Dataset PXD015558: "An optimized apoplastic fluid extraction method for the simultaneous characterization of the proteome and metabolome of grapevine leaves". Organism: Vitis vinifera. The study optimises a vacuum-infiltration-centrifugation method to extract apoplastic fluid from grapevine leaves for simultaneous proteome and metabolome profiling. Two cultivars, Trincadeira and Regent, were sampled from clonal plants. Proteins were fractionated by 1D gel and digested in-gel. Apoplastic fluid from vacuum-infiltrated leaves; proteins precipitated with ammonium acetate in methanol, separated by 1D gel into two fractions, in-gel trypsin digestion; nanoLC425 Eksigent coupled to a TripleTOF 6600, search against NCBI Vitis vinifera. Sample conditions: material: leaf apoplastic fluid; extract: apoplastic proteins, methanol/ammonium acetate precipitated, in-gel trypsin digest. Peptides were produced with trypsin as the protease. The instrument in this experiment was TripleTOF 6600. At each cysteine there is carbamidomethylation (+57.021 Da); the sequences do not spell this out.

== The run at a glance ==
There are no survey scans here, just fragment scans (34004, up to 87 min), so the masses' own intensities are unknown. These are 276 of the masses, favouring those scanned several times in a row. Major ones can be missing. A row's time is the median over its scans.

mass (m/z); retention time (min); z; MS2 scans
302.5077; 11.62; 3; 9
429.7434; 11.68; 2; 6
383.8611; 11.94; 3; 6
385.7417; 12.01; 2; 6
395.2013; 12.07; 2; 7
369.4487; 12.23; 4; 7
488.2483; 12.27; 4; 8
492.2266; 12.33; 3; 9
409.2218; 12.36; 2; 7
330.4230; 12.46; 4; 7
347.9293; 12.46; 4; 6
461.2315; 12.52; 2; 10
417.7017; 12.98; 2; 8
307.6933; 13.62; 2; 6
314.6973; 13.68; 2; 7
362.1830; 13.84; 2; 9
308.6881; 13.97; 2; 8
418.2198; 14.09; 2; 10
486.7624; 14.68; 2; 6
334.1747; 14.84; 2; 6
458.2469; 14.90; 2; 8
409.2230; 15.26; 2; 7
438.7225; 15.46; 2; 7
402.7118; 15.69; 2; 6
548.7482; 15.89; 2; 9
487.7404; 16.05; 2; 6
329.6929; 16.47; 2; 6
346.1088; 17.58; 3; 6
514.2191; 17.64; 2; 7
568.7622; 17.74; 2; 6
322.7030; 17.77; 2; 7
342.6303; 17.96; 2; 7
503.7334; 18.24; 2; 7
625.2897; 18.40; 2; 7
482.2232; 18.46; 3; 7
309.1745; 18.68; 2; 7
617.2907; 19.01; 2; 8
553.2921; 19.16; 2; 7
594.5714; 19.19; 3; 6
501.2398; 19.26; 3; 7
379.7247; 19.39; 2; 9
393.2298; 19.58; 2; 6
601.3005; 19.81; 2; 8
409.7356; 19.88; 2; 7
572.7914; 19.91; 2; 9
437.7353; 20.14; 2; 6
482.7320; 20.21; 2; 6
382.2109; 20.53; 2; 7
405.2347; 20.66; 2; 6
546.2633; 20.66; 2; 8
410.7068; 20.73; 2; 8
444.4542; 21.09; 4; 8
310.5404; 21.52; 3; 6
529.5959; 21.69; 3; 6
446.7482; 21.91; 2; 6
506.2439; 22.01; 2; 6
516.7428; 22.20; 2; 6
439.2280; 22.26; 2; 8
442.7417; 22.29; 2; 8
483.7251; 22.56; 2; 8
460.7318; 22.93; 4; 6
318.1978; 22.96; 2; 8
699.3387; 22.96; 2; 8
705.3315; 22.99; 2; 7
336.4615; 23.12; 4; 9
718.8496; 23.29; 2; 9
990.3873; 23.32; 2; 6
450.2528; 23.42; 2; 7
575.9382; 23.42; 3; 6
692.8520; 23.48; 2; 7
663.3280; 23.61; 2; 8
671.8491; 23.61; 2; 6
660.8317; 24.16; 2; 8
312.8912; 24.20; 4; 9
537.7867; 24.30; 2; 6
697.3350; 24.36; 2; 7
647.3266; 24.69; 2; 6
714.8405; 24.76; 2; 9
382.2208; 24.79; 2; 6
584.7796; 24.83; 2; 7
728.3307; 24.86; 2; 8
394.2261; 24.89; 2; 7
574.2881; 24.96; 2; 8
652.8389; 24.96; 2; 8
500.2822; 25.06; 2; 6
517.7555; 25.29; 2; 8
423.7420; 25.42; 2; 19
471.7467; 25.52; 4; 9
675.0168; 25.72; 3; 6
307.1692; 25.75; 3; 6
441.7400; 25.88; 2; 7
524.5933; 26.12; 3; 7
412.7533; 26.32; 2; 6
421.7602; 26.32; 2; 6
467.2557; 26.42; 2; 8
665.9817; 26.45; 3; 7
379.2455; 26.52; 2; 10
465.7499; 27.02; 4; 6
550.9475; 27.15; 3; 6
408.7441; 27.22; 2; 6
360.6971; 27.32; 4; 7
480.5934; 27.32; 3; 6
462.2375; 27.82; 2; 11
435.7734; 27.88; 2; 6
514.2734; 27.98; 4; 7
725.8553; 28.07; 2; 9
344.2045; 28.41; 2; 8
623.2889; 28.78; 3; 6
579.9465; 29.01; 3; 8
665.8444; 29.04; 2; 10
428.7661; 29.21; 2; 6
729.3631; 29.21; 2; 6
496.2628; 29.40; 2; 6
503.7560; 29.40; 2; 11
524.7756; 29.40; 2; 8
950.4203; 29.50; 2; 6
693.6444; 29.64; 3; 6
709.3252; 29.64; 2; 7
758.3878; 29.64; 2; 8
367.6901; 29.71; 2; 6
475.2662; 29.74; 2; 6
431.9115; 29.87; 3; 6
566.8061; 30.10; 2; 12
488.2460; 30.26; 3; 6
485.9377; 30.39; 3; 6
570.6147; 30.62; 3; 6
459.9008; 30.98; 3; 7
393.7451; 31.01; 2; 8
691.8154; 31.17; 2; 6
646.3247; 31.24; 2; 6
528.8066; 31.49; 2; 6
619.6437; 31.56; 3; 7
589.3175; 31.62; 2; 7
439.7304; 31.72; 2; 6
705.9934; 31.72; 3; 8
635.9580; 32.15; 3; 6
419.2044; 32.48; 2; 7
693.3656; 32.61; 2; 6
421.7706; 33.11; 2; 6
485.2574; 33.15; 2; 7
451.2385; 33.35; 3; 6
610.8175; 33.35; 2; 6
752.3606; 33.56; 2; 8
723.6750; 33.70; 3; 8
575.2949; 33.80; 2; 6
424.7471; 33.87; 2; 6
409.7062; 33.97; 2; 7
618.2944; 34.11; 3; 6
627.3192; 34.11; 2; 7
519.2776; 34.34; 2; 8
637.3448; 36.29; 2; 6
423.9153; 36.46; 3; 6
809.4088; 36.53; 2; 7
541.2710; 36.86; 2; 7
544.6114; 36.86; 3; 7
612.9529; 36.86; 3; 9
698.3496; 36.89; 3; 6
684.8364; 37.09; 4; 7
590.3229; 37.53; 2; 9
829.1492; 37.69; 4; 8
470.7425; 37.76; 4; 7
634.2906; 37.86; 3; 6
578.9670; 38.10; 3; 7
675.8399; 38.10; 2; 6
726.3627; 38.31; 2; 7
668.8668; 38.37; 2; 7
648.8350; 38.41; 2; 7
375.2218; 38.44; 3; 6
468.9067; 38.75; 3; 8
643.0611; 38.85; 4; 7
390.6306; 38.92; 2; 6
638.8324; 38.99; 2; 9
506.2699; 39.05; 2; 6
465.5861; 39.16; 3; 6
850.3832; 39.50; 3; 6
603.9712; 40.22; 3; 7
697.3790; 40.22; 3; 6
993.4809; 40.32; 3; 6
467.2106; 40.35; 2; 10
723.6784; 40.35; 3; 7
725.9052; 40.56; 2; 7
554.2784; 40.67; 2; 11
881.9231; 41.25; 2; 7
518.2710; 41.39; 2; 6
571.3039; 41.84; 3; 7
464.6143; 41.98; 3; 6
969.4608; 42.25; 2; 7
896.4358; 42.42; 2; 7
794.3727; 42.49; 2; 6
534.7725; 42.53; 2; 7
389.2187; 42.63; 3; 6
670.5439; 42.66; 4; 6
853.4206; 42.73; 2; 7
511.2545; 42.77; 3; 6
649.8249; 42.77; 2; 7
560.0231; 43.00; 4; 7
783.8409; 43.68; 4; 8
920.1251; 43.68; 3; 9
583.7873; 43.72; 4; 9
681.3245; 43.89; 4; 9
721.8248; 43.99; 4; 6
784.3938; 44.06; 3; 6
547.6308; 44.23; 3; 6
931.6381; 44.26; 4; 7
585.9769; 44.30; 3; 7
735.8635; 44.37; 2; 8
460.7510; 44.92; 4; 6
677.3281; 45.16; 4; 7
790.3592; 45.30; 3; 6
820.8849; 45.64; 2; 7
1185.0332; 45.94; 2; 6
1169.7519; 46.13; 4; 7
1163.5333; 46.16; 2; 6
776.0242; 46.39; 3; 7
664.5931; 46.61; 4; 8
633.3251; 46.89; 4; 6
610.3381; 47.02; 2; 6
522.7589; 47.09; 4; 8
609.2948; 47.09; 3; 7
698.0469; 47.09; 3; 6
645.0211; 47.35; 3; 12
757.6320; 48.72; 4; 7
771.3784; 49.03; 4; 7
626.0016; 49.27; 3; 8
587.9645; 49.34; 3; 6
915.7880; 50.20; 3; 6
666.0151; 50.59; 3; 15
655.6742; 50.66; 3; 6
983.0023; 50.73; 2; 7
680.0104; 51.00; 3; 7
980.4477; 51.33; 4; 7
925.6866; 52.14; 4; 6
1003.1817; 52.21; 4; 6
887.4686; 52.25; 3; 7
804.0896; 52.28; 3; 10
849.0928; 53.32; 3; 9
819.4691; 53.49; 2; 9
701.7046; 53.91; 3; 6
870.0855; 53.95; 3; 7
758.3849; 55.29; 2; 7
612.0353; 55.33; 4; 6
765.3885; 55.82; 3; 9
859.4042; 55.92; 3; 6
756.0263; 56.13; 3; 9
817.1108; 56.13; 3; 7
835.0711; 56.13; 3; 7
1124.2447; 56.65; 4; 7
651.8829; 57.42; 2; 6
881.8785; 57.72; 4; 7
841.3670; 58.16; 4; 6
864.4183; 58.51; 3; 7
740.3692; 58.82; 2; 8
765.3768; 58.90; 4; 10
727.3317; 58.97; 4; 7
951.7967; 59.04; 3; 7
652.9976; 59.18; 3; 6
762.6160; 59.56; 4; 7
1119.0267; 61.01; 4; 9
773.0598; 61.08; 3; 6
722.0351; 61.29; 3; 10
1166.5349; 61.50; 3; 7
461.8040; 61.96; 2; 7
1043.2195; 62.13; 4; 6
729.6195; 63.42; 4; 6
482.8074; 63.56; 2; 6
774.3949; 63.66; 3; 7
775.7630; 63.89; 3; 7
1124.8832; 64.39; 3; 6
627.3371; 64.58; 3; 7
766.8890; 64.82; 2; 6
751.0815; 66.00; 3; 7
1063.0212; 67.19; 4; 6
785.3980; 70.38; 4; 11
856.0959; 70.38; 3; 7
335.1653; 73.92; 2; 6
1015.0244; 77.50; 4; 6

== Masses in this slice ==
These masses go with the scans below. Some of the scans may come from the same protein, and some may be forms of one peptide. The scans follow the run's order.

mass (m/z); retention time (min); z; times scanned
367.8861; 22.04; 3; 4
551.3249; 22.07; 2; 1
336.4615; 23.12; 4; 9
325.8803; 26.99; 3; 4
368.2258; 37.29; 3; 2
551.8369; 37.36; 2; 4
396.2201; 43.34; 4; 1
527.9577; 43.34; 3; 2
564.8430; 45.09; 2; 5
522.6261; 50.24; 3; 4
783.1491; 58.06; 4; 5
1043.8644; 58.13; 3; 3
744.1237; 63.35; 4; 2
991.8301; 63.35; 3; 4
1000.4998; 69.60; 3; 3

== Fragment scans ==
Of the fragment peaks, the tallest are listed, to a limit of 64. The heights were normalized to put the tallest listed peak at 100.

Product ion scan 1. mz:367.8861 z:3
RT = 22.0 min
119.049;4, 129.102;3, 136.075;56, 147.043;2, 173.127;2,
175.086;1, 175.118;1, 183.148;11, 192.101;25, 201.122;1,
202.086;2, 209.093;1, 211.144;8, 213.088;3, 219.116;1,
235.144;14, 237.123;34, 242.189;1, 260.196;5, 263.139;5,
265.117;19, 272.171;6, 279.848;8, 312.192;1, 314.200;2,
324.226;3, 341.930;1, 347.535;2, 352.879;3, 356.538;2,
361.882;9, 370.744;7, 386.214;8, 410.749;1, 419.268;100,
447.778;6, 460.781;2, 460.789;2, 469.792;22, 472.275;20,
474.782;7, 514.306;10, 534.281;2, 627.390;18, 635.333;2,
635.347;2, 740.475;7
Proposed peptides:
- YTPLLKNPR, very high, 99%
From: Peptidase A1 domain-containing protein (VitviT2T_020228, A0ABY9D3Q3)
Fragment matches: 136.08 [immonium Y]; 175.12 [y1]; 183.15 [internal PL-CO]; 211.14 [internal PL]; 237.12 [a2]; 242.19 [internal LK]; 265.12 [b2]; 272.17 [y2]; 279.85 [y7+++]; 312.19 [internal TPL]; 314.20 [y5++]; 324.23 [internal PLL]; 361.88 [parent-H2O+++]; 370.74 [y6++]; 386.21 [y3]; 419.27 [y7++]; 460.79 [y8-H2O++]; 469.79 [y8++]; 514.31 [y4]; 627.39 [y5]; 740.48 [y6]

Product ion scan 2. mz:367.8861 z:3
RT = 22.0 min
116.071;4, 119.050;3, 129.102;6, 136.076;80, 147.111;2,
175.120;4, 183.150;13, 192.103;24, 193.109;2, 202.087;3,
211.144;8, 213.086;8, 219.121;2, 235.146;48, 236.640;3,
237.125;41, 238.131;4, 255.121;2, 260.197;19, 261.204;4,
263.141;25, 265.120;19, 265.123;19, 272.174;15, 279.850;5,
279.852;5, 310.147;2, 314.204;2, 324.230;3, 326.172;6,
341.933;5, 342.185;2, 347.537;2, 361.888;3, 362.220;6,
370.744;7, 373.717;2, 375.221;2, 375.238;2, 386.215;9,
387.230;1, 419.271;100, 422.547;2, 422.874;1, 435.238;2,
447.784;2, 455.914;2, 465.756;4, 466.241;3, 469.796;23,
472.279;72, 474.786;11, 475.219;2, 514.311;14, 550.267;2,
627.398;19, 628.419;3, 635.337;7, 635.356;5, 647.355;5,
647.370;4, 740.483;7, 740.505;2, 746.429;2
Same precursor as scan 1 and at about the same time. Recurring here: scan 1's y4, y5, y5++, y6, y6++, y7++, y7+++ and y8++.
Proposed peptides:
- YTPLLKNPR, very high, 99%
From: Peptidase A1 domain-containing protein (VitviT2T_020228, A0ABY9D3Q3)
Fragment matches: 136.08 [immonium Y]; 175.12 [y1]; 183.15 [internal PL-CO]; 211.14 [internal PL]; 237.13 [a2]; 238.13 [a2 isotope]; 265.12 [b2]; 272.17 [y2]; 279.85 [y7+++]; 314.20 [y5++]; 324.23 [internal PLL]; 361.89 [parent-H2O+++]; 370.74 [y6++]; 386.22 [y3]; 419.27 [y7++]; 469.80 [y8++]; 514.31 [y4]; 627.40 [y5]; 740.48 [y6]

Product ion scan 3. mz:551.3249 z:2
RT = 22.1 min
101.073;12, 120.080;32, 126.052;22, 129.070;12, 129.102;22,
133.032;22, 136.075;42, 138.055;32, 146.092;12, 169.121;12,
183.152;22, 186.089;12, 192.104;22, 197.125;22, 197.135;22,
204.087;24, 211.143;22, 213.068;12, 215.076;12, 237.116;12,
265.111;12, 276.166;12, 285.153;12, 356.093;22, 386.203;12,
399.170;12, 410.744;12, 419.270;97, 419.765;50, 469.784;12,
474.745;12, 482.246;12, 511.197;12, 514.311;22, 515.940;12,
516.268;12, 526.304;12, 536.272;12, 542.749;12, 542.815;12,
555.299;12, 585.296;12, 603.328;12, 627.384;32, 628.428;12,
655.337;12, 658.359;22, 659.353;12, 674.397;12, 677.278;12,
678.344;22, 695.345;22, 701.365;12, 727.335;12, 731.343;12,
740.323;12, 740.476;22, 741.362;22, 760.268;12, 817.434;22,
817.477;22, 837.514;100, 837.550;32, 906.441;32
The same neutral mass as scan 1, at another charge and at about the same time. The peaks in common include scan 1's b2, y3, y4, y5, y6, y7++ and y8++.
Proposed peptides:
- YTPLLKNPR, very high, 99%
From: Peptidase A1 domain-containing protein (VitviT2T_020228, A0ABY9D3Q3)
Fragment matches: 136.08 [immonium Y]; 237.12 [a2]; 265.11 [b2]; 386.20 [y3]; 410.74 [y7-NH3++]; 419.27 [y7++]; 419.77 [y7++ isotope]; 469.78 [y8++]; 514.31 [y4]; 542.82 [parent-NH3++]; 627.38 [y5]; 740.48 [y6]; 837.51 [y7]

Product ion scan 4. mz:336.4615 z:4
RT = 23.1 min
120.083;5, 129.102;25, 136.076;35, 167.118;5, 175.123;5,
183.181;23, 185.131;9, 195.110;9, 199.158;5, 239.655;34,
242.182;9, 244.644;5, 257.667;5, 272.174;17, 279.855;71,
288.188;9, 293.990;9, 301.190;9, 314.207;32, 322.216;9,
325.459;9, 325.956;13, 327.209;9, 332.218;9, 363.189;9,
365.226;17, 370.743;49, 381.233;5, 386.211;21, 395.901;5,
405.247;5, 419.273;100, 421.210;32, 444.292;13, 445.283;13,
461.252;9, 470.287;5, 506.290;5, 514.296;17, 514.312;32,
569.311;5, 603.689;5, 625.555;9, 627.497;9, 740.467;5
Relative to scan 1, this peptide measures about 241.18 Da heavier. The peaks in common include scan 1's y2, y3, y4, y5++, y6, y6++, y7++ and y7+++. Shifted by that mass: scan 1's b2 to 506.29 (b4 here).
Proposed peptides:
- IKYTPLLKNPR, very high, 99%
From: Peptidase A1 domain-containing protein (VitviT2T_020228, A0ABY9D3Q3)
Fragment matches: 136.08 [immonium Y]; 175.12 [y1]; 242.18 [b2]; 244.64 [b4-H2O++]; 257.67 [y4++]; 272.17 [y2]; 279.86 [y7+++]; 314.21 [y5++]; 332.22 [parent-NH3++++]; 370.74 [y6++]; 386.21 [y3]; 405.25 [b3]; 419.27 [y7++]; 470.29 [b8-H2O++]; 506.29 [b4]; 514.31 [y4]; 740.47 [y6]

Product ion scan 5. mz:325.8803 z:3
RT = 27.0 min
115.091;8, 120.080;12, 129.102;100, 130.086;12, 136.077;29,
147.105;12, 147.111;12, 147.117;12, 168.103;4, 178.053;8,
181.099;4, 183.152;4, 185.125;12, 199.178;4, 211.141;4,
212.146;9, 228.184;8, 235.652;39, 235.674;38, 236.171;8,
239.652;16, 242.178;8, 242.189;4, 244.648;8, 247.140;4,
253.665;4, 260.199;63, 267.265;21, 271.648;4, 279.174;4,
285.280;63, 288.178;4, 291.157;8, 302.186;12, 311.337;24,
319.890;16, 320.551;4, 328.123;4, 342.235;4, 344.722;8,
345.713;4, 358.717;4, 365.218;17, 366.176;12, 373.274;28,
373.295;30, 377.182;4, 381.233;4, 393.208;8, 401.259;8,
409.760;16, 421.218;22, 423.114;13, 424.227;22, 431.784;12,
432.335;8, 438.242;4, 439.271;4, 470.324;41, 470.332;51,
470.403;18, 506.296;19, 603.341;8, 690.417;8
Against scan 4, this peptide measures about 367.20 Da lighter. Shared peaks include scan 4's b2 and b4. Moved by the same mass, divided by the ion's charge: that scan's y4 to 147.11 (y1 here), y6 to 373.27 (y3 here), y7++ to 235.67 (y4++ here).
Proposed peptides:
- IKYTPLLK, very high, 99%
From: Peptidase A1 domain-containing protein (VitviT2T_020228, A0ABY9D3Q3)
Fragment matches: 129.10 [y1-H2O]; 130.09 [y1-NH3]; 136.08 [immonium Y]; 147.11 [y1]; 235.67 [y4++]; 236.17 [y4++ isotope]; 242.19 [b2]; 244.65 [b4-H2O++]; 260.20 [y2]; 302.19 [b5++]; 358.72 [b6++]; 373.27 [y3]; 393.21 [internal KYT]; 431.78 [y7++]; 470.33 [y4]; 506.30 [b4]; 603.34 [b5]

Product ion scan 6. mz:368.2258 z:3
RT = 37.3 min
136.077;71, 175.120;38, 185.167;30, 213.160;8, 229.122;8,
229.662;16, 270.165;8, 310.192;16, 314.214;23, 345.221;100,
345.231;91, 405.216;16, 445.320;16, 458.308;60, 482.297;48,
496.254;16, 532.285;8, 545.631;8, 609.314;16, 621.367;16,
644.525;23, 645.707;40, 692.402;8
Proposed peptides:
- LVTPAYIAVR, very high, 99%
From: Peptidase A1 domain-containing protein (VitviT2T_020228, A0ABY9D3Q3)
Fragment matches: 136.08 [immonium Y]; 175.12 [y1]; 185.17 [a2]; 213.16 [b2]; 229.66 [y4++]; 314.21 [b3]; 345.22 [y3]; 458.31 [y4]; 482.30 [b5]; 621.37 [y5]; 692.40 [y6]

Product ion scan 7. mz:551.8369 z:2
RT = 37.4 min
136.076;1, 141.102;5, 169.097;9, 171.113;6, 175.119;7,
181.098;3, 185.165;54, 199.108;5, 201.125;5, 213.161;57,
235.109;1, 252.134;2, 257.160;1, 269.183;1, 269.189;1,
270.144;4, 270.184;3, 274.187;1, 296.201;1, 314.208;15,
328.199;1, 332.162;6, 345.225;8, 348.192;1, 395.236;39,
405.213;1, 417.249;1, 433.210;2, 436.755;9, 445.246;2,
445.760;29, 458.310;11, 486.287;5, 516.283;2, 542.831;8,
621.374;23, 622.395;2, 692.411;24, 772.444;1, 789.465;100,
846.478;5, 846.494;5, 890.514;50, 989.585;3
The same neutral mass as scan 6, in a different charge state and at about the same time. Recurring here: that scan's b2, b3, y1, y3, y4, y5 and y6.
Proposed peptides:
- LVTPAYIAVR, very high, 99%
From: Peptidase A1 domain-containing protein (VitviT2T_020228, A0ABY9D3Q3)
Fragment matches: 136.08 [immonium Y]; 141.10 [internal PA-CO]; 169.10 [internal PA]; 171.11 [internal AV]; 175.12 [y1]; 181.10 [internal TP-H2O]; 185.17 [a2]; 199.11 [internal TP]; 201.13 [internal VT]; 213.16 [b2]; 235.11 [internal AY]; 252.13 [internal TPA-H2O]; 257.16 [y2-NH3]; 270.14 [internal TPA]; 274.19 [y2]; 296.20 [b3-H2O]; 314.21 [b3]; 328.20 [y3-NH3]; 332.16 [internal PAY]; 345.23 [y3]; 348.19 [internal AYI]; 395.24 [y7++]; 433.21 [internal TPAY]; 436.76 [y8-H2O++]; 445.25 [internal PAYI]; 445.76 [y8++]; 458.31 [y4]; 486.29 [y9-H2O++]; 516.28 [internal PAYIA]; 542.83 [parent-H2O++]; 621.37 [y5]; 692.41 [y6]; 772.44 [y7-NH3]; 789.47 [y7]; 890.51 [y8]; 989.59 [y9]

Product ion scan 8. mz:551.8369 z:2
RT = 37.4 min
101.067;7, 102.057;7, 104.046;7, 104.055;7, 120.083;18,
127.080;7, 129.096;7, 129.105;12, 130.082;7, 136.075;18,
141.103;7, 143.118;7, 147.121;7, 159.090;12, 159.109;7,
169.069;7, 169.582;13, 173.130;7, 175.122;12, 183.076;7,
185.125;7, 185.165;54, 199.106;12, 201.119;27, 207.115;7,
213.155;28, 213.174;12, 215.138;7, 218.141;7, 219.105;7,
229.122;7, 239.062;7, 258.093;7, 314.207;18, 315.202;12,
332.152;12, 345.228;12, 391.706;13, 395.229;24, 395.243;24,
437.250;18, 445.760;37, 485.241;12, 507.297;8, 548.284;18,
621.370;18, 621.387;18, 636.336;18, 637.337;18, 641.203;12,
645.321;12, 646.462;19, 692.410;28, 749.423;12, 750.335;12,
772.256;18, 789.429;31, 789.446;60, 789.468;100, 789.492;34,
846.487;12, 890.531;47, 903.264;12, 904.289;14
Same precursor as scan 7 and at about the same time. Shared peaks include scan 7's y1, y3, y5, y6, y7, y7++, y8 and y8++.
Proposed peptides:
- LVTPAYIAVR, very high, 99%
From: Peptidase A1 domain-containing protein (VitviT2T_020228, A0ABY9D3Q3)
Fragment matches: 136.08 [immonium Y]; 175.12 [y1]; 185.17 [a2]; 213.16 [b2]; 314.21 [b3]; 345.23 [y3]; 395.23 [y7++]; 437.25 [y8-NH3++]; 445.76 [y8++]; 621.37 [y5]; 692.41 [y6]; 789.47 [y7]; 890.53 [y8]

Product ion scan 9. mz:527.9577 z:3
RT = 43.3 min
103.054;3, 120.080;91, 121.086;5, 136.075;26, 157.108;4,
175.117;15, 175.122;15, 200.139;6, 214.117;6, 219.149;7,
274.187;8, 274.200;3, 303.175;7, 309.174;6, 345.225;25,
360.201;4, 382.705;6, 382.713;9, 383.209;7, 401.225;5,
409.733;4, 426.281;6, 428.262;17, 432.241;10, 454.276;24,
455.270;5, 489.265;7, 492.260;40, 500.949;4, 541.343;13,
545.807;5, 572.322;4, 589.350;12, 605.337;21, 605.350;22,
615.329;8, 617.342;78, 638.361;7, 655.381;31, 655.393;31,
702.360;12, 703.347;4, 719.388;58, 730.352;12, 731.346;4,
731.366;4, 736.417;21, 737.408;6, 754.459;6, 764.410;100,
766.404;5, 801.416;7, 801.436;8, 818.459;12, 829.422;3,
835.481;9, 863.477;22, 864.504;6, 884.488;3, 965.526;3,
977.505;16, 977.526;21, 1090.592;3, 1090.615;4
Proposed peptides:
- RPSLYFVNLM(+15.99)AVR, very high, 99%
From: Peptidase A1 domain-containing protein (VitviT2T_020228, A0ABY9D3Q3)
Fragment matches: 120.08 [immonium F]; 121.09 [immonium F isotope]; 136.08 [immonium Y]; 157.11 [y1-H2O]; 175.12 [y1]; 214.12 [internal VN]; 274.19 [y2]; 303.18 [y5++]; 309.17 [b5++]; 345.23 [y3]; 360.20 [y6++]; 382.71 [b6++]; 409.73 [y7++]; 426.28 [a4]; 428.26 [y4-CH4SO]; 432.24 [b7++]; 454.28 [b4]; 489.27 [b8++]; 492.26 [y4]; 541.34 [y5-CH4SO]; 545.81 [b9++]; 589.35 [a5]; 605.35 [y5]; 617.34 [b5]; 655.39 [y6-CH4SO]; 702.36 [y6-NH3]; 719.39 [y6]; 736.42 [a6]; 754.46 [y7-CH4SO]; 764.41 [b6]; 801.44 [y7-NH3]; 818.46 [y7]; 835.48 [a7]; 863.48 [b7]; 965.53 [y8]; 977.53 [b8]; 1090.62 [b9]

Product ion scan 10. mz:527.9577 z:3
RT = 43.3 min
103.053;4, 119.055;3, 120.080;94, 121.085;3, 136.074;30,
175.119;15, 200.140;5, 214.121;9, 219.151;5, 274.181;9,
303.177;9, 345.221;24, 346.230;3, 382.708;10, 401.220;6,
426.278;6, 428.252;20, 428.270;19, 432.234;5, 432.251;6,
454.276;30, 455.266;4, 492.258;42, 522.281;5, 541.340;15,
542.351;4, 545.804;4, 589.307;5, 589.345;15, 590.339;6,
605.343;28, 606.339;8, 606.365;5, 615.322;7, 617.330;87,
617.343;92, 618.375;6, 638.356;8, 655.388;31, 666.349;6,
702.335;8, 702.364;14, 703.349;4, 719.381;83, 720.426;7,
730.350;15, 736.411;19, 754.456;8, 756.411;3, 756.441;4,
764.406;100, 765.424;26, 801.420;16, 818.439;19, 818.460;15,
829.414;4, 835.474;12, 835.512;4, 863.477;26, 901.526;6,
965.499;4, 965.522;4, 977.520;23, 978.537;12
The same precursor as scan 9 and at about the same time. Recurring here: that scan's y1, y3, y4, y5, y5++, y6, y7 and y8.
Proposed peptides:
- RPSLYFVNLM(+15.99)AVR, very high, 99%
From: Peptidase A1 domain-containing protein (VitviT2T_020228, A0ABY9D3Q3)
Fragment matches: 120.08 [immonium F]; 121.09 [immonium F isotope]; 136.07 [immonium Y]; 175.12 [y1]; 214.12 [internal VN]; 303.18 [y5++]; 345.22 [y3]; 346.23 [y3 isotope]; 382.71 [b6++]; 401.22 [y7-NH3++]; 426.28 [a4]; 454.28 [b4]; 492.26 [y4]; 522.28 [parent-NH3+++]; 541.34 [y5-CH4SO]; 542.35 [y5-CH4SO isotope]; 545.80 [b9++]; 589.35 [a5]; 590.34 [a5 isotope]; 605.34 [y5]; 606.34 [y5 isotope]; 617.34 [b5]; 655.39 [y6-CH4SO]; 702.36 [y6-NH3]; 719.38 [y6]; 736.41 [a6]; 754.46 [y7-CH4SO]; 764.41 [b6]; 801.42 [y7-NH3]; 818.46 [y7]; 835.47 [a7]; 863.48 [b7]; 901.53 [y8-CH4SO]; 965.52 [y8]; 977.52 [b8]; 978.54 [b8 isotope]

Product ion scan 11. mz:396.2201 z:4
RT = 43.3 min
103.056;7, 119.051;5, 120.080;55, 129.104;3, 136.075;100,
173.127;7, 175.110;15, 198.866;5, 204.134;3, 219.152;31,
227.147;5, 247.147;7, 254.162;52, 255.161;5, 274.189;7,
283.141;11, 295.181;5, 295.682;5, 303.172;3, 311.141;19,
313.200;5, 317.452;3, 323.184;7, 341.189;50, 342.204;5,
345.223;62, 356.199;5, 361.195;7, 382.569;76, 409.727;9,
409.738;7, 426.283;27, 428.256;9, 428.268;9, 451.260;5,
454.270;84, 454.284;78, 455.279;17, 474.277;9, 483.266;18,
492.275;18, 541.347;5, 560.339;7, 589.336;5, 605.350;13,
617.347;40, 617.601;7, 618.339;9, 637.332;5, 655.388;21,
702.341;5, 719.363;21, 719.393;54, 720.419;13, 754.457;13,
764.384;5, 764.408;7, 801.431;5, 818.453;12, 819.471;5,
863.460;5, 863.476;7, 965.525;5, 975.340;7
Same neutral mass as scan 9, at another charge and at about the same time. The peaks in common include scan 9's y2, y3, y5, y5++, y6, y7, y7++ and y8.
Proposed peptides:
- RPSLYFVNLM(+15.99)AVR, very high, 99%
From: Peptidase A1 domain-containing protein (VitviT2T_020228, A0ABY9D3Q3)
Fragment matches: 120.08 [immonium F]; 136.08 [immonium Y]; 219.15 [internal FV-CO]; 247.15 [internal FV]; 254.16 [b2]; 255.16 [b2 isotope]; 274.19 [y2]; 283.14 [internal YF-CO]; 303.17 [y5++]; 311.14 [internal YF]; 313.20 [a3]; 323.18 [b3-H2O]; 341.19 [b3]; 345.22 [y3]; 409.73 [y7++]; 426.28 [a4]; 428.26 [y4-CH4SO]; 451.26 [y8-CH4SO++]; 454.27 [b4]; 455.28 [b4 isotope]; 474.28 [internal FVNL]; 483.27 [y8++]; 492.28 [y4]; 541.35 [y5-CH4SO]; 605.35 [y5]; 617.35 [b5]; 655.39 [y6-CH4SO]; 702.34 [y6-NH3]; 719.39 [y6]; 754.46 [y7-CH4SO]; 764.41 [b6]; 801.43 [y7-NH3]; 818.45 [y7]; 863.48 [b7]; 965.53 [y8]

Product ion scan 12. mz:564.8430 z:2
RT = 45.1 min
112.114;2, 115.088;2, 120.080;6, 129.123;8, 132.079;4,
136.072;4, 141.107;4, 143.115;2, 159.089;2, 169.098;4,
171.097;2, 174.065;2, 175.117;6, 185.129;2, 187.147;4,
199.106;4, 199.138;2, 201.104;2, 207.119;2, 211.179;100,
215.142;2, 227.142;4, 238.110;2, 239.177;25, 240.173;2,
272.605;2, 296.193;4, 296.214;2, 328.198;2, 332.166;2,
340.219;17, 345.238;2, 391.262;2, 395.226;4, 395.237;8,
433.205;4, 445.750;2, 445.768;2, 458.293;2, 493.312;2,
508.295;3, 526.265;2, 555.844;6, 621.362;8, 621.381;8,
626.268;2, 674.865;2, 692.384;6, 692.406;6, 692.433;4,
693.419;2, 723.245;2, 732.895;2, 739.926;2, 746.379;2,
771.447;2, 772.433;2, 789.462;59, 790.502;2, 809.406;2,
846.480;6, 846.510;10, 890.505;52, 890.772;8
Compared with scan 7, the neutral mass is about 26.01 Da heavier. Shared peaks include that scan's y1, y5, y6, y7, y7++, y8 and y8++. Moved by the same mass: scan 7's b2 to 239.18, b3 to 340.22.
Proposed peptides:
- (+26.02)-LVTPAYIAVR, high, 85%
From: Peptidase A1 domain-containing protein (VitviT2T_020228, A0ABY9D3Q3)
Fragment matches: 112.11 [a1]; 169.10 [internal PA]; 175.12 [y1]; 185.13 [internal IA]; 199.11 [internal TP]; 211.18 [a2]; 239.18 [b2]; 328.20 [y3-NH3]; 340.22 [b3]; 345.24 [y3]; 395.24 [y7++]; 433.21 [internal TPAY]; 445.75 [y8++]; 458.29 [y4]; 508.30 [b5]; 555.84 [parent-H2O++]; 621.38 [y5]; 692.41 [y6]; 693.42 [y6 isotope]; 772.43 [y7-NH3]; 789.46 [y7]; 890.51 [y8]

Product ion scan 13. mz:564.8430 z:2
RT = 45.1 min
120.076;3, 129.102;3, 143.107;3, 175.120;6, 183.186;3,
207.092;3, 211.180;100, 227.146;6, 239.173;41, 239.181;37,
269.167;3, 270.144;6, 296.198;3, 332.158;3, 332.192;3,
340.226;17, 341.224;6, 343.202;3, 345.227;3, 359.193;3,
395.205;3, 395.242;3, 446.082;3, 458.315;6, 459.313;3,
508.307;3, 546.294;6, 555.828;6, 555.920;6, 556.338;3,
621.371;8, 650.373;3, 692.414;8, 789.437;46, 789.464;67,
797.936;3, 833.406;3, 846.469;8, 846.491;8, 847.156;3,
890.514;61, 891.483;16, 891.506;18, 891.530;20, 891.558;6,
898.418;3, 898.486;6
Same precursor as scan 12 and at about the same time. The peaks in common include scan 12's b3, b5, y1, y5, y6, y7, y7++ and y8.
Proposed peptides:
- (+26.02)-LVTPAYIAVR, high, 85%
From: Peptidase A1 domain-containing protein (VitviT2T_020228, A0ABY9D3Q3)
Fragment matches: 175.12 [y1]; 211.18 [a2]; 239.17 [b2]; 270.14 [internal TPA]; 332.16 [internal PAY]; 340.23 [b3]; 341.22 [b3 isotope]; 345.23 [y3]; 395.24 [y7++]; 458.32 [y4]; 459.31 [y4 isotope]; 508.31 [b5]; 555.83 [parent-H2O++]; 556.34 [parent-NH3++]; 621.37 [y5]; 692.41 [y6]; 789.46 [y7]; 890.51 [y8]; 891.51 [y8 isotope]; 891.53 [y8 isotope]

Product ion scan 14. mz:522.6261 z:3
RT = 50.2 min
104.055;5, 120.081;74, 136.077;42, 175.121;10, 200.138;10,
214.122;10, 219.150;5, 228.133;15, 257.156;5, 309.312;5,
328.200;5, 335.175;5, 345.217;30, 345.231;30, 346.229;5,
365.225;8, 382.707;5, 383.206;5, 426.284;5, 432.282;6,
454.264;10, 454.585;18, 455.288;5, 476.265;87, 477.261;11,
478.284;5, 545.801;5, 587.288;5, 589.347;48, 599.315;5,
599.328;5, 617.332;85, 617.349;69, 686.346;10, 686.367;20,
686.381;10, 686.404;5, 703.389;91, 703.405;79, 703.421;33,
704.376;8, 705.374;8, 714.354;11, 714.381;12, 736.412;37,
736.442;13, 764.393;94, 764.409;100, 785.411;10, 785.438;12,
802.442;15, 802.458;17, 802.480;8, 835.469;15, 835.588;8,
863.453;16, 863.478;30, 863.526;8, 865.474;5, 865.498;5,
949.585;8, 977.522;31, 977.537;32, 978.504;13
Compared with scan 9, the neutral mass is about 15.99 Da lighter. The peaks in common include scan 9's b5, b6, b6++, b7, b8, b9++, y1 and y3. Shifted by that mass: that scan's y4 to 476.27, y5 to 589.35, y6 to 703.39, y7 to 802.46.
Proposed peptides:
- RPSLYFVNLMAVR, very high, 99%
From: Peptidase A1 domain-containing protein (VitviT2T_020228, A0ABY9D3Q3)
Fragment matches: 104.06 [immonium M]; 120.08 [immonium F]; 136.08 [immonium Y]; 175.12 [y1]; 200.14 [internal NL-CO]; 214.12 [internal VN]; 228.13 [internal NL]; 257.16 [y2-NH3]; 328.20 [y3-NH3]; 345.23 [y3]; 346.23 [y3 isotope]; 382.71 [b6++]; 383.21 [b6++ isotope]; 476.27 [y4]; 477.26 [y4 isotope]; 545.80 [b9++]; 589.35 [y5]; 599.33 [b5-H2O]; 617.35 [b5]; 686.37 [y6-NH3]; 703.39 [y6]; 705.37 [y12++]; 736.41 [a6]; 764.41 [b6]; 785.44 [y7-NH3]; 802.46 [y7]; 835.47 [a7]; 863.48 [b7]; 977.52 [b8]

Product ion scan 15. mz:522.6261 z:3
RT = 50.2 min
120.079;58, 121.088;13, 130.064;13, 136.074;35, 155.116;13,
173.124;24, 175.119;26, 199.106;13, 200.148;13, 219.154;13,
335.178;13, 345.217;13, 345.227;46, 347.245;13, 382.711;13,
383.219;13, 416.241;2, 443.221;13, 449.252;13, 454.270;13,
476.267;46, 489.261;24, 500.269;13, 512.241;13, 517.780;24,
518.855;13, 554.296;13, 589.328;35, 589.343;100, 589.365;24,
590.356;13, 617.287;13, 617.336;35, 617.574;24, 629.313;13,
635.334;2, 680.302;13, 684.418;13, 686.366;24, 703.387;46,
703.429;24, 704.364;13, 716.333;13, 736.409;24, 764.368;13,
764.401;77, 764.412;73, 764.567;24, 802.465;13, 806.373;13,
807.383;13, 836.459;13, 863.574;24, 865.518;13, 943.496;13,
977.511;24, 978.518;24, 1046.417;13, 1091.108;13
Same precursor as scan 14 and at about the same time. Shared peaks include scan 14's b6++, b8, y1, y3, y4, y5, y6 and y7.
Proposed peptides:
- RPSLYFVNLMAVR, very high, 99%
From: Peptidase A1 domain-containing protein (VitviT2T_020228, A0ABY9D3Q3)
Fragment matches: 120.08 [immonium F]; 136.07 [immonium Y]; 175.12 [y1]; 345.23 [y3]; 382.71 [b6++]; 383.22 [b6++ isotope]; 454.27 [b4]; 476.27 [y4]; 489.26 [b8++]; 589.34 [y5]; 590.36 [y5 isotope]; 617.34 [b5]; 686.37 [y6-NH3]; 703.39 [y6]; 736.41 [a6]; 764.41 [b6]; 802.47 [y7]; 977.51 [b8]; 978.52 [b8 isotope]

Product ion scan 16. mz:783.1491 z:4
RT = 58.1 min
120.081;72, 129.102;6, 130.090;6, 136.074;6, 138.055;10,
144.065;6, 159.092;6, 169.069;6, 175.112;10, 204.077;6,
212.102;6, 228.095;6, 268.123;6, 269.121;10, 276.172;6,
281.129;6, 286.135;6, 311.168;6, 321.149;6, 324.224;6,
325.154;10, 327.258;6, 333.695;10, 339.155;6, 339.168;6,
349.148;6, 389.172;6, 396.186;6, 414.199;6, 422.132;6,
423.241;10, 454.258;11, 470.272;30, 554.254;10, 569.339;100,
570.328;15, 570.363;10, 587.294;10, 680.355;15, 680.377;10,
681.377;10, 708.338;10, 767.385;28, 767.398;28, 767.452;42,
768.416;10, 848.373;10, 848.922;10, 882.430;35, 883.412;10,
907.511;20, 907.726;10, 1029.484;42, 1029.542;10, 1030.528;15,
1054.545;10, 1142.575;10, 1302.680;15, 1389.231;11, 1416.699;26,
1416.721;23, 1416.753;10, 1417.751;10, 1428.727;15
Proposed peptides:
- RVVDVPPGSFTFNPSTGAGTIFDSGTVFTR, very high, 99%
From: Peptidase A1 domain-containing protein (VitviT2T_020228, A0ABY9D3Q3)
Fragment matches: 120.08 [b2-NH3++]; 212.10 [internal NP]; 276.17 [y2]; 286.14 [internal PST]; 327.26 [a3]; 333.70 [b6++]; 339.17 [internal PPGS]; 396.19 [internal FTF]; 414.20 [internal PSTGA]; 423.24 [y3]; 454.26 [b9++]; 470.27 [b4]; 569.34 [b5]; 680.38 [y6]; 767.40 [y7]; 848.92 [y17-NH3++]; 882.43 [y8]; 907.51 [b9]; 1029.48 [y9]; 1054.55 [b10]; 1142.58 [y10]; 1302.68 [b12]; 1416.72 [b13]; 1428.73 [y14]

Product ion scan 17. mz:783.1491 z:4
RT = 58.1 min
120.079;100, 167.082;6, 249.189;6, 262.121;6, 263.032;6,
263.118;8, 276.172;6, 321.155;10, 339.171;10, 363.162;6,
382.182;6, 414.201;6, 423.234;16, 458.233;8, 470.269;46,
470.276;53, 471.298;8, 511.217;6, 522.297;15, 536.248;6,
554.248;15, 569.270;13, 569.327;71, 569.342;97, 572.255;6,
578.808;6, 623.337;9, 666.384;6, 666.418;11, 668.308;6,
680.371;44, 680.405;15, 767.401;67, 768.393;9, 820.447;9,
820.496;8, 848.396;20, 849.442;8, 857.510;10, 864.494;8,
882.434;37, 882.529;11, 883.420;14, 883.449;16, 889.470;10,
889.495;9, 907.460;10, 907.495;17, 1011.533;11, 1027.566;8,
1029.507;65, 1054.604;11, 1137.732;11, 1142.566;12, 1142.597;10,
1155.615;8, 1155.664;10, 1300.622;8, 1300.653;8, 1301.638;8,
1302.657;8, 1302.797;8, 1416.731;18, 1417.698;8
Same precursor as scan 16 and at about the same time. The peaks in common include that scan's b13, y2, y3, y6, y7, y8, y9 and y10.
Proposed peptides:
- RVVDVPPGSFTFNPSTGAGTIFDSGTVFTR, very high, 99%
From: Peptidase A1 domain-containing protein (VitviT2T_020228, A0ABY9D3Q3)
Fragment matches: 120.08 [b2-NH3++]; 262.12 [internal FN]; 276.17 [y2]; 339.17 [internal PPGS]; 363.16 [internal TFN]; 414.20 [internal PSTGA]; 423.23 [y3]; 470.27 [b4]; 522.30 [y4]; 569.34 [b5]; 623.34 [y5]; 666.38 [b6]; 680.37 [y6]; 767.40 [y7]; 768.39 [y7 isotope]; 820.45 [b8]; 848.40 [y17-H2O++]; 882.43 [y8]; 883.45 [y8 isotope]; 889.50 [b9-H2O]; 907.50 [b9]; 1029.51 [y9]; 1142.60 [y10]; 1155.62 [b11]; 1300.65 [y12]; 1301.64 [y12 isotope]; 1302.66 [b12]; 1416.73 [b13]

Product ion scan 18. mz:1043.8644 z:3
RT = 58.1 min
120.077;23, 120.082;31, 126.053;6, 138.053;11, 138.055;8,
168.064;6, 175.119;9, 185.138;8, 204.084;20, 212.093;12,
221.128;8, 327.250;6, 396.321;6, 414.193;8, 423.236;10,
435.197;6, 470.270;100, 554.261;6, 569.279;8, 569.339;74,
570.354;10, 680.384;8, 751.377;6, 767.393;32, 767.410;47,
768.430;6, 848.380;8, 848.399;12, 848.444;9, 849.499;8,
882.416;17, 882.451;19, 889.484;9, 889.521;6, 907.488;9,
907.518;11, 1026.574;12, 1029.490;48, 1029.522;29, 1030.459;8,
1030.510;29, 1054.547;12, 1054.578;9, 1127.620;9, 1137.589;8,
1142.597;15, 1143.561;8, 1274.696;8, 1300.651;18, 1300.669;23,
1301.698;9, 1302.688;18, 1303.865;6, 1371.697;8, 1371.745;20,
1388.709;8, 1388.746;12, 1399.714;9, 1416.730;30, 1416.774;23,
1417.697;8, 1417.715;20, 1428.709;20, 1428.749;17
The same neutral mass as scan 16, at another charge and at about the same time. Shared peaks include that scan's b13, y3, y6, y7, y8, y9, y10 and y14.
Proposed peptides:
- RVVDVPPGSFTFNPSTGAGTIFDSGTVFTR, very high, 99%
From: Peptidase A1 domain-containing protein (VitviT2T_020228, A0ABY9D3Q3)
Fragment matches: 120.08 [b2-NH3++]; 120.08 [immonium F]; 175.12 [y1]; 327.25 [a3]; 414.19 [internal PSTGA]; 423.24 [y3]; 470.27 [b4]; 569.34 [b5]; 680.38 [y6]; 767.41 [y7]; 848.40 [y17-H2O++]; 882.42 [y8]; 889.48 [b9-H2O]; 907.49 [b9]; 1026.57 [a10]; 1029.49 [y9]; 1030.51 [y9 isotope]; 1054.58 [b10]; 1137.59 [b11-H2O]; 1142.60 [y10]; 1274.70 [a12]; 1300.65 [y12]; 1302.69 [b12]; 1371.70 [y13]; 1388.75 [a13]; 1399.71 [b13-NH3]; 1416.73 [b13]; 1417.72 [b13 isotope]; 1428.71 [y14]

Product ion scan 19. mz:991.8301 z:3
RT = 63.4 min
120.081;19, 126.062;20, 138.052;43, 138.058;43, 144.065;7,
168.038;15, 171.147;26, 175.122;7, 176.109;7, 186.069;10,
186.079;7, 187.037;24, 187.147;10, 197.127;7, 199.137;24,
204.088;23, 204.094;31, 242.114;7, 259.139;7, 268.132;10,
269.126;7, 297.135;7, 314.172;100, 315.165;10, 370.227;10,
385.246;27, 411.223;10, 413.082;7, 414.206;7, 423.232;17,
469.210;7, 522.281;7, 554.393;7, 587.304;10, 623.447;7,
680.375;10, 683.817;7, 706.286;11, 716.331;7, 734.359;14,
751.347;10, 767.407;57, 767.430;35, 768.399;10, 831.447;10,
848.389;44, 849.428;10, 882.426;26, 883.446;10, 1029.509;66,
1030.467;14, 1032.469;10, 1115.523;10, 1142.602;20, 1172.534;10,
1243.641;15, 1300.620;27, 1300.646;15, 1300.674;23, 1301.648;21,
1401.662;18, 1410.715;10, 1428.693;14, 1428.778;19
Relative to scan 16, this peptide measures about 156.10 Da lighter. Shared peaks include scan 16's y3, y6, y7 and y8. Shifted by that mass: that scan's b4 to 314.17 (b3 here).
Proposed peptides:
- VVDVPPGSFTFNPSTGAGTIFDSGTVFTR, high, 90%
From: Peptidase A1 domain-containing protein (VitviT2T_020228, A0ABY9D3Q3)
Fragment matches: 120.08 [immonium F]; 171.15 [a2]; 175.12 [y1]; 197.13 [internal VP]; 199.14 [b2]; 242.11 [internal PGS]; 259.14 [y2-NH3]; 314.17 [b3]; 411.22 [internal VDVP]; 414.21 [internal PSTGA]; 423.23 [y3]; 680.38 [y6]; 767.41 [y7]; 768.40 [y7 isotope]; 848.39 [y17-H2O++]; 882.43 [y8]; 1029.51 [y9]; 1142.60 [y10]; 1243.64 [y11]; 1300.65 [y12]; 1301.65 [y12 isotope]; 1410.72 [y14-H2O]; 1428.69 [y14]

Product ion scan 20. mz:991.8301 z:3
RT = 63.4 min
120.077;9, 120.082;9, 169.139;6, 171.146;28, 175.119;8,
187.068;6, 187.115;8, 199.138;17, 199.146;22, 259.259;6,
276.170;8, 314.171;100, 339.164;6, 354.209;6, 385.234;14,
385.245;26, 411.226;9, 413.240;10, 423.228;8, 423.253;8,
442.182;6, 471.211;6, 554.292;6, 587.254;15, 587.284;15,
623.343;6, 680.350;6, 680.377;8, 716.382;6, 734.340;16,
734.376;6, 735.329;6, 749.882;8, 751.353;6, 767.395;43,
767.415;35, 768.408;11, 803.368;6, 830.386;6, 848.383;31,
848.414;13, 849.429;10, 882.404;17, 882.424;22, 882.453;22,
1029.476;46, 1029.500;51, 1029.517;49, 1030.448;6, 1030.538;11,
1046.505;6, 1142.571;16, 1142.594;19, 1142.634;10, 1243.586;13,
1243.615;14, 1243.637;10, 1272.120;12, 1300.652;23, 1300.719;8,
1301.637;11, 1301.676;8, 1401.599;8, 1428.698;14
The same precursor as scan 19 and at about the same time. Shared peaks include that scan's y6, y7, y8, y9, y10, y11, y12 and y14.
Proposed peptides:
- VVDVPPGSFTFNPSTGAGTIFDSGTVFTR, very high, 99%
From: Peptidase A1 domain-containing protein (VitviT2T_020228, A0ABY9D3Q3)
Fragment matches: 120.08 [immonium F]; 171.15 [a2]; 175.12 [y1]; 199.15 [b2]; 276.17 [y2]; 314.17 [b3]; 339.16 [internal PPGS]; 385.25 [a4]; 411.23 [internal VDVP]; 413.24 [b4]; 423.23 [y3]; 587.28 [internal PPGSFT]; 623.34 [y5]; 680.38 [y6]; 767.40 [y7]; 768.41 [y7 isotope]; 848.41 [y17-H2O++]; 882.42 [y8]; 1029.50 [y9]; 1142.59 [y10]; 1243.59 [b12-NH3]; 1243.64 [y11]; 1272.12 [y25-H2O++]; 1300.65 [y12]; 1301.64 [y12 isotope]; 1301.68 [y12 isotope]; 1428.70 [y14]

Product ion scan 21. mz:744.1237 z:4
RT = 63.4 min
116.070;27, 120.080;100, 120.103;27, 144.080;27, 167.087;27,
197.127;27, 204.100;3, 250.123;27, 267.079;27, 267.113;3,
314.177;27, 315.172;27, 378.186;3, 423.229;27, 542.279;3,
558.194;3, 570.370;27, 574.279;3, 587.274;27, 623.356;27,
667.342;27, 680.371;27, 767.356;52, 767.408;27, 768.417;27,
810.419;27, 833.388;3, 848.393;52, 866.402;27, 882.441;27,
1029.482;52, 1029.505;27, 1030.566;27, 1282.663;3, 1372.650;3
Same neutral mass as scan 19, in a different charge state and at about the same time. Shared peaks include that scan's b3, y3, y6, y7, y8 and y9.
Proposed peptides:
- VVDVPPGSFTFNPSTGAGTIFDSGTVFTR, high, 90%
From: Peptidase A1 domain-containing protein (VitviT2T_020228, A0ABY9D3Q3)
Fragment matches: 120.08 [immonium F]; 314.18 [b3]; 423.23 [y3]; 623.36 [y5]; 680.37 [y6]; 767.41 [y7]; 768.42 [y7 isotope]; 848.39 [y17-H2O++]; 882.44 [y8]; 1029.51 [y9]; 1282.66 [y12-H2O]

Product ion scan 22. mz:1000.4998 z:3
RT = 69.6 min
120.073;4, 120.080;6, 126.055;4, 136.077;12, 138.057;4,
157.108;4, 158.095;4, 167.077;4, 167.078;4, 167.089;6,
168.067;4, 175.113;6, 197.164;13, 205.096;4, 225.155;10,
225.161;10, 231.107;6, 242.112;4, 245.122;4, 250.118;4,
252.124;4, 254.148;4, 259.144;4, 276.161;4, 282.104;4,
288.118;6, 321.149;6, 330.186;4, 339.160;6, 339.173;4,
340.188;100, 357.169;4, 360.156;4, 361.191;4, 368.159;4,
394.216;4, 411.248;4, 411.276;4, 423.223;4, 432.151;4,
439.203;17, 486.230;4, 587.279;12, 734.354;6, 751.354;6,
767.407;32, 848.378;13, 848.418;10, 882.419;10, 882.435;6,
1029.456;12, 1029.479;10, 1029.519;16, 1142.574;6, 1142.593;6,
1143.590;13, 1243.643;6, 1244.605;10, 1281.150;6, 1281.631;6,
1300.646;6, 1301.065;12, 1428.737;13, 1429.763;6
Proposed peptides:
- (+26.02)-VVDVPPGSFTFNPSTGAGTIFDSGTVFTR, low, 40%
From: Peptidase A1 domain-containing protein (VitviT2T_020228, A0ABY9D3Q3), if the peptide is right
Fragment matches: 120.08 [immonium F]; 157.11 [y1-H2O]; 158.10 [y1-NH3]; 175.11 [y1]; 197.16 [a2]; 225.16 [b2]; 242.11 [internal PGS]; 259.14 [y2-NH3]; 276.16 [y2]; 339.17 [internal PPGS]; 340.19 [b3]; 423.22 [y3]; 486.23 [internal PPGSF]; 587.28 [internal PPGSFT]; 767.41 [y7]; 848.42 [y17-H2O++]; 882.44 [y8]; 1029.52 [y9]; 1142.59 [y10]; 1243.64 [y11]; 1281.15 [y25++]; 1281.63 [y25++ isotope]; 1300.65 [y12]; 1428.74 [y14]; 1429.76 [y14 isotope]

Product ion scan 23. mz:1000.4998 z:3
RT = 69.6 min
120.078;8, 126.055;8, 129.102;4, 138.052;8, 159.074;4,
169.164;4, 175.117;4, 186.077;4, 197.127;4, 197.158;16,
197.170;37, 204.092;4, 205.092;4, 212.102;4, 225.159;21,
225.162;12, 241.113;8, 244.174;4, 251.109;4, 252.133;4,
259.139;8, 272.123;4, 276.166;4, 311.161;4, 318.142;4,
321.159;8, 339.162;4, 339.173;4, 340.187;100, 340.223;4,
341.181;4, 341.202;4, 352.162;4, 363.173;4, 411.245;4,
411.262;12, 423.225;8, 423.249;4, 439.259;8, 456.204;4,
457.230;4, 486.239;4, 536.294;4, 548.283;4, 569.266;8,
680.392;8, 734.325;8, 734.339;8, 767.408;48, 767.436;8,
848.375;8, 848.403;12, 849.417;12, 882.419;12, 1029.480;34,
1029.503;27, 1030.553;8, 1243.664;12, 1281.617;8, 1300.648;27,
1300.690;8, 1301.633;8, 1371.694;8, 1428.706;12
Relative to scan 19, this peptide measures about 26.01 Da heavier. Recurring here: that scan's y1, y3, y7, y8, y9, y11, y12 and y14. Shifted by that mass: that scan's b3 to 340.19.
Proposed peptides:
- (+26.02)-VVDVPPGSFTFNPSTGAGTIFDSGTVFTR, high, 85%
From: Peptidase A1 domain-containing protein (VitviT2T_020228, A0ABY9D3Q3)
Fragment matches: 120.08 [immonium F]; 159.07 [internal TG]; 175.12 [y1]; 197.13 [internal VP]; 197.17 [a2]; 212.10 [internal NP]; 225.16 [b2]; 252.13 [internal PPG]; 259.14 [y2-NH3]; 276.17 [y2]; 339.16 [internal PPGS]; 340.19 [b3]; 411.26 [a4]; 423.23 [y3]; 439.26 [b4]; 486.24 [internal PPGSF]; 536.29 [b5]; 680.39 [y6]; 767.41 [y7]; 848.40 [y17-H2O++]; 882.42 [y8]; 1029.50 [y9]; 1243.66 [y11]; 1300.65 [y12]; 1301.63 [y12 isotope]; 1371.69 [y13]; 1428.71 [y14]

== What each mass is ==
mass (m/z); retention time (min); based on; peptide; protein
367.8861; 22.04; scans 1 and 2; YTPLLKNPR; Peptidase A1 domain-containing protein (A0ABY9D3Q3)
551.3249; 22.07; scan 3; YTPLLKNPR; Peptidase A1 domain-containing protein (A0ABY9D3Q3)
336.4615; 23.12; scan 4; IKYTPLLKNPR; Peptidase A1 domain-containing protein (A0ABY9D3Q3)
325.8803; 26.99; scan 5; IKYTPLLK; Peptidase A1 domain-containing protein (A0ABY9D3Q3)
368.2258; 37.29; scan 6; LVTPAYIAVR; Peptidase A1 domain-containing protein (A0ABY9D3Q3)
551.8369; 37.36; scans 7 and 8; LVTPAYIAVR; Peptidase A1 domain-containing protein (A0ABY9D3Q3)
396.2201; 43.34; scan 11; RPSLYFVNLM(+15.99)AVR; Peptidase A1 domain-containing protein (A0ABY9D3Q3)
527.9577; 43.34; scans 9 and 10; RPSLYFVNLM(+15.99)AVR; Peptidase A1 domain-containing protein (A0ABY9D3Q3)
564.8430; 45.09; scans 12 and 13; (+26.02)-LVTPAYIAVR; Peptidase A1 domain-containing protein (A0ABY9D3Q3)
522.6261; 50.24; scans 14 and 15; RPSLYFVNLMAVR; Peptidase A1 domain-containing protein (A0ABY9D3Q3)
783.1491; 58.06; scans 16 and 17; RVVDVPPGSFTFNPSTGAGTIFDSGTVFTR; Peptidase A1 domain-containing protein (A0ABY9D3Q3)
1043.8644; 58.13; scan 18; RVVDVPPGSFTFNPSTGAGTIFDSGTVFTR; Peptidase A1 domain-containing protein (A0ABY9D3Q3)
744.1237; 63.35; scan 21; VVDVPPGSFTFNPSTGAGTIFDSGTVFTR; Peptidase A1 domain-containing protein (A0ABY9D3Q3)
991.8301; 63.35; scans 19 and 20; VVDVPPGSFTFNPSTGAGTIFDSGTVFTR; Peptidase A1 domain-containing protein (A0ABY9D3Q3)
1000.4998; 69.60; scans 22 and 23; (+26.02)-VVDVPPGSFTFNPSTGAGTIFDSGTVFTR; Peptidase A1 domain-containing protein (A0ABY9D3Q3)

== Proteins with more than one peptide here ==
- Scans 1, 2, 3, 4, 5, 6, 7, 8, 9, 10, 11, 12, 13, 14, 15, 16, 17, 18, 19, 20, 21 and 23: 7 peptides of Peptidase A1 domain-containing protein (VitviT2T_020228, A0ABY9D3Q3). These scans cover residues 268-291 and 295-334 of its 437 residues. Scan 22 may belong here too.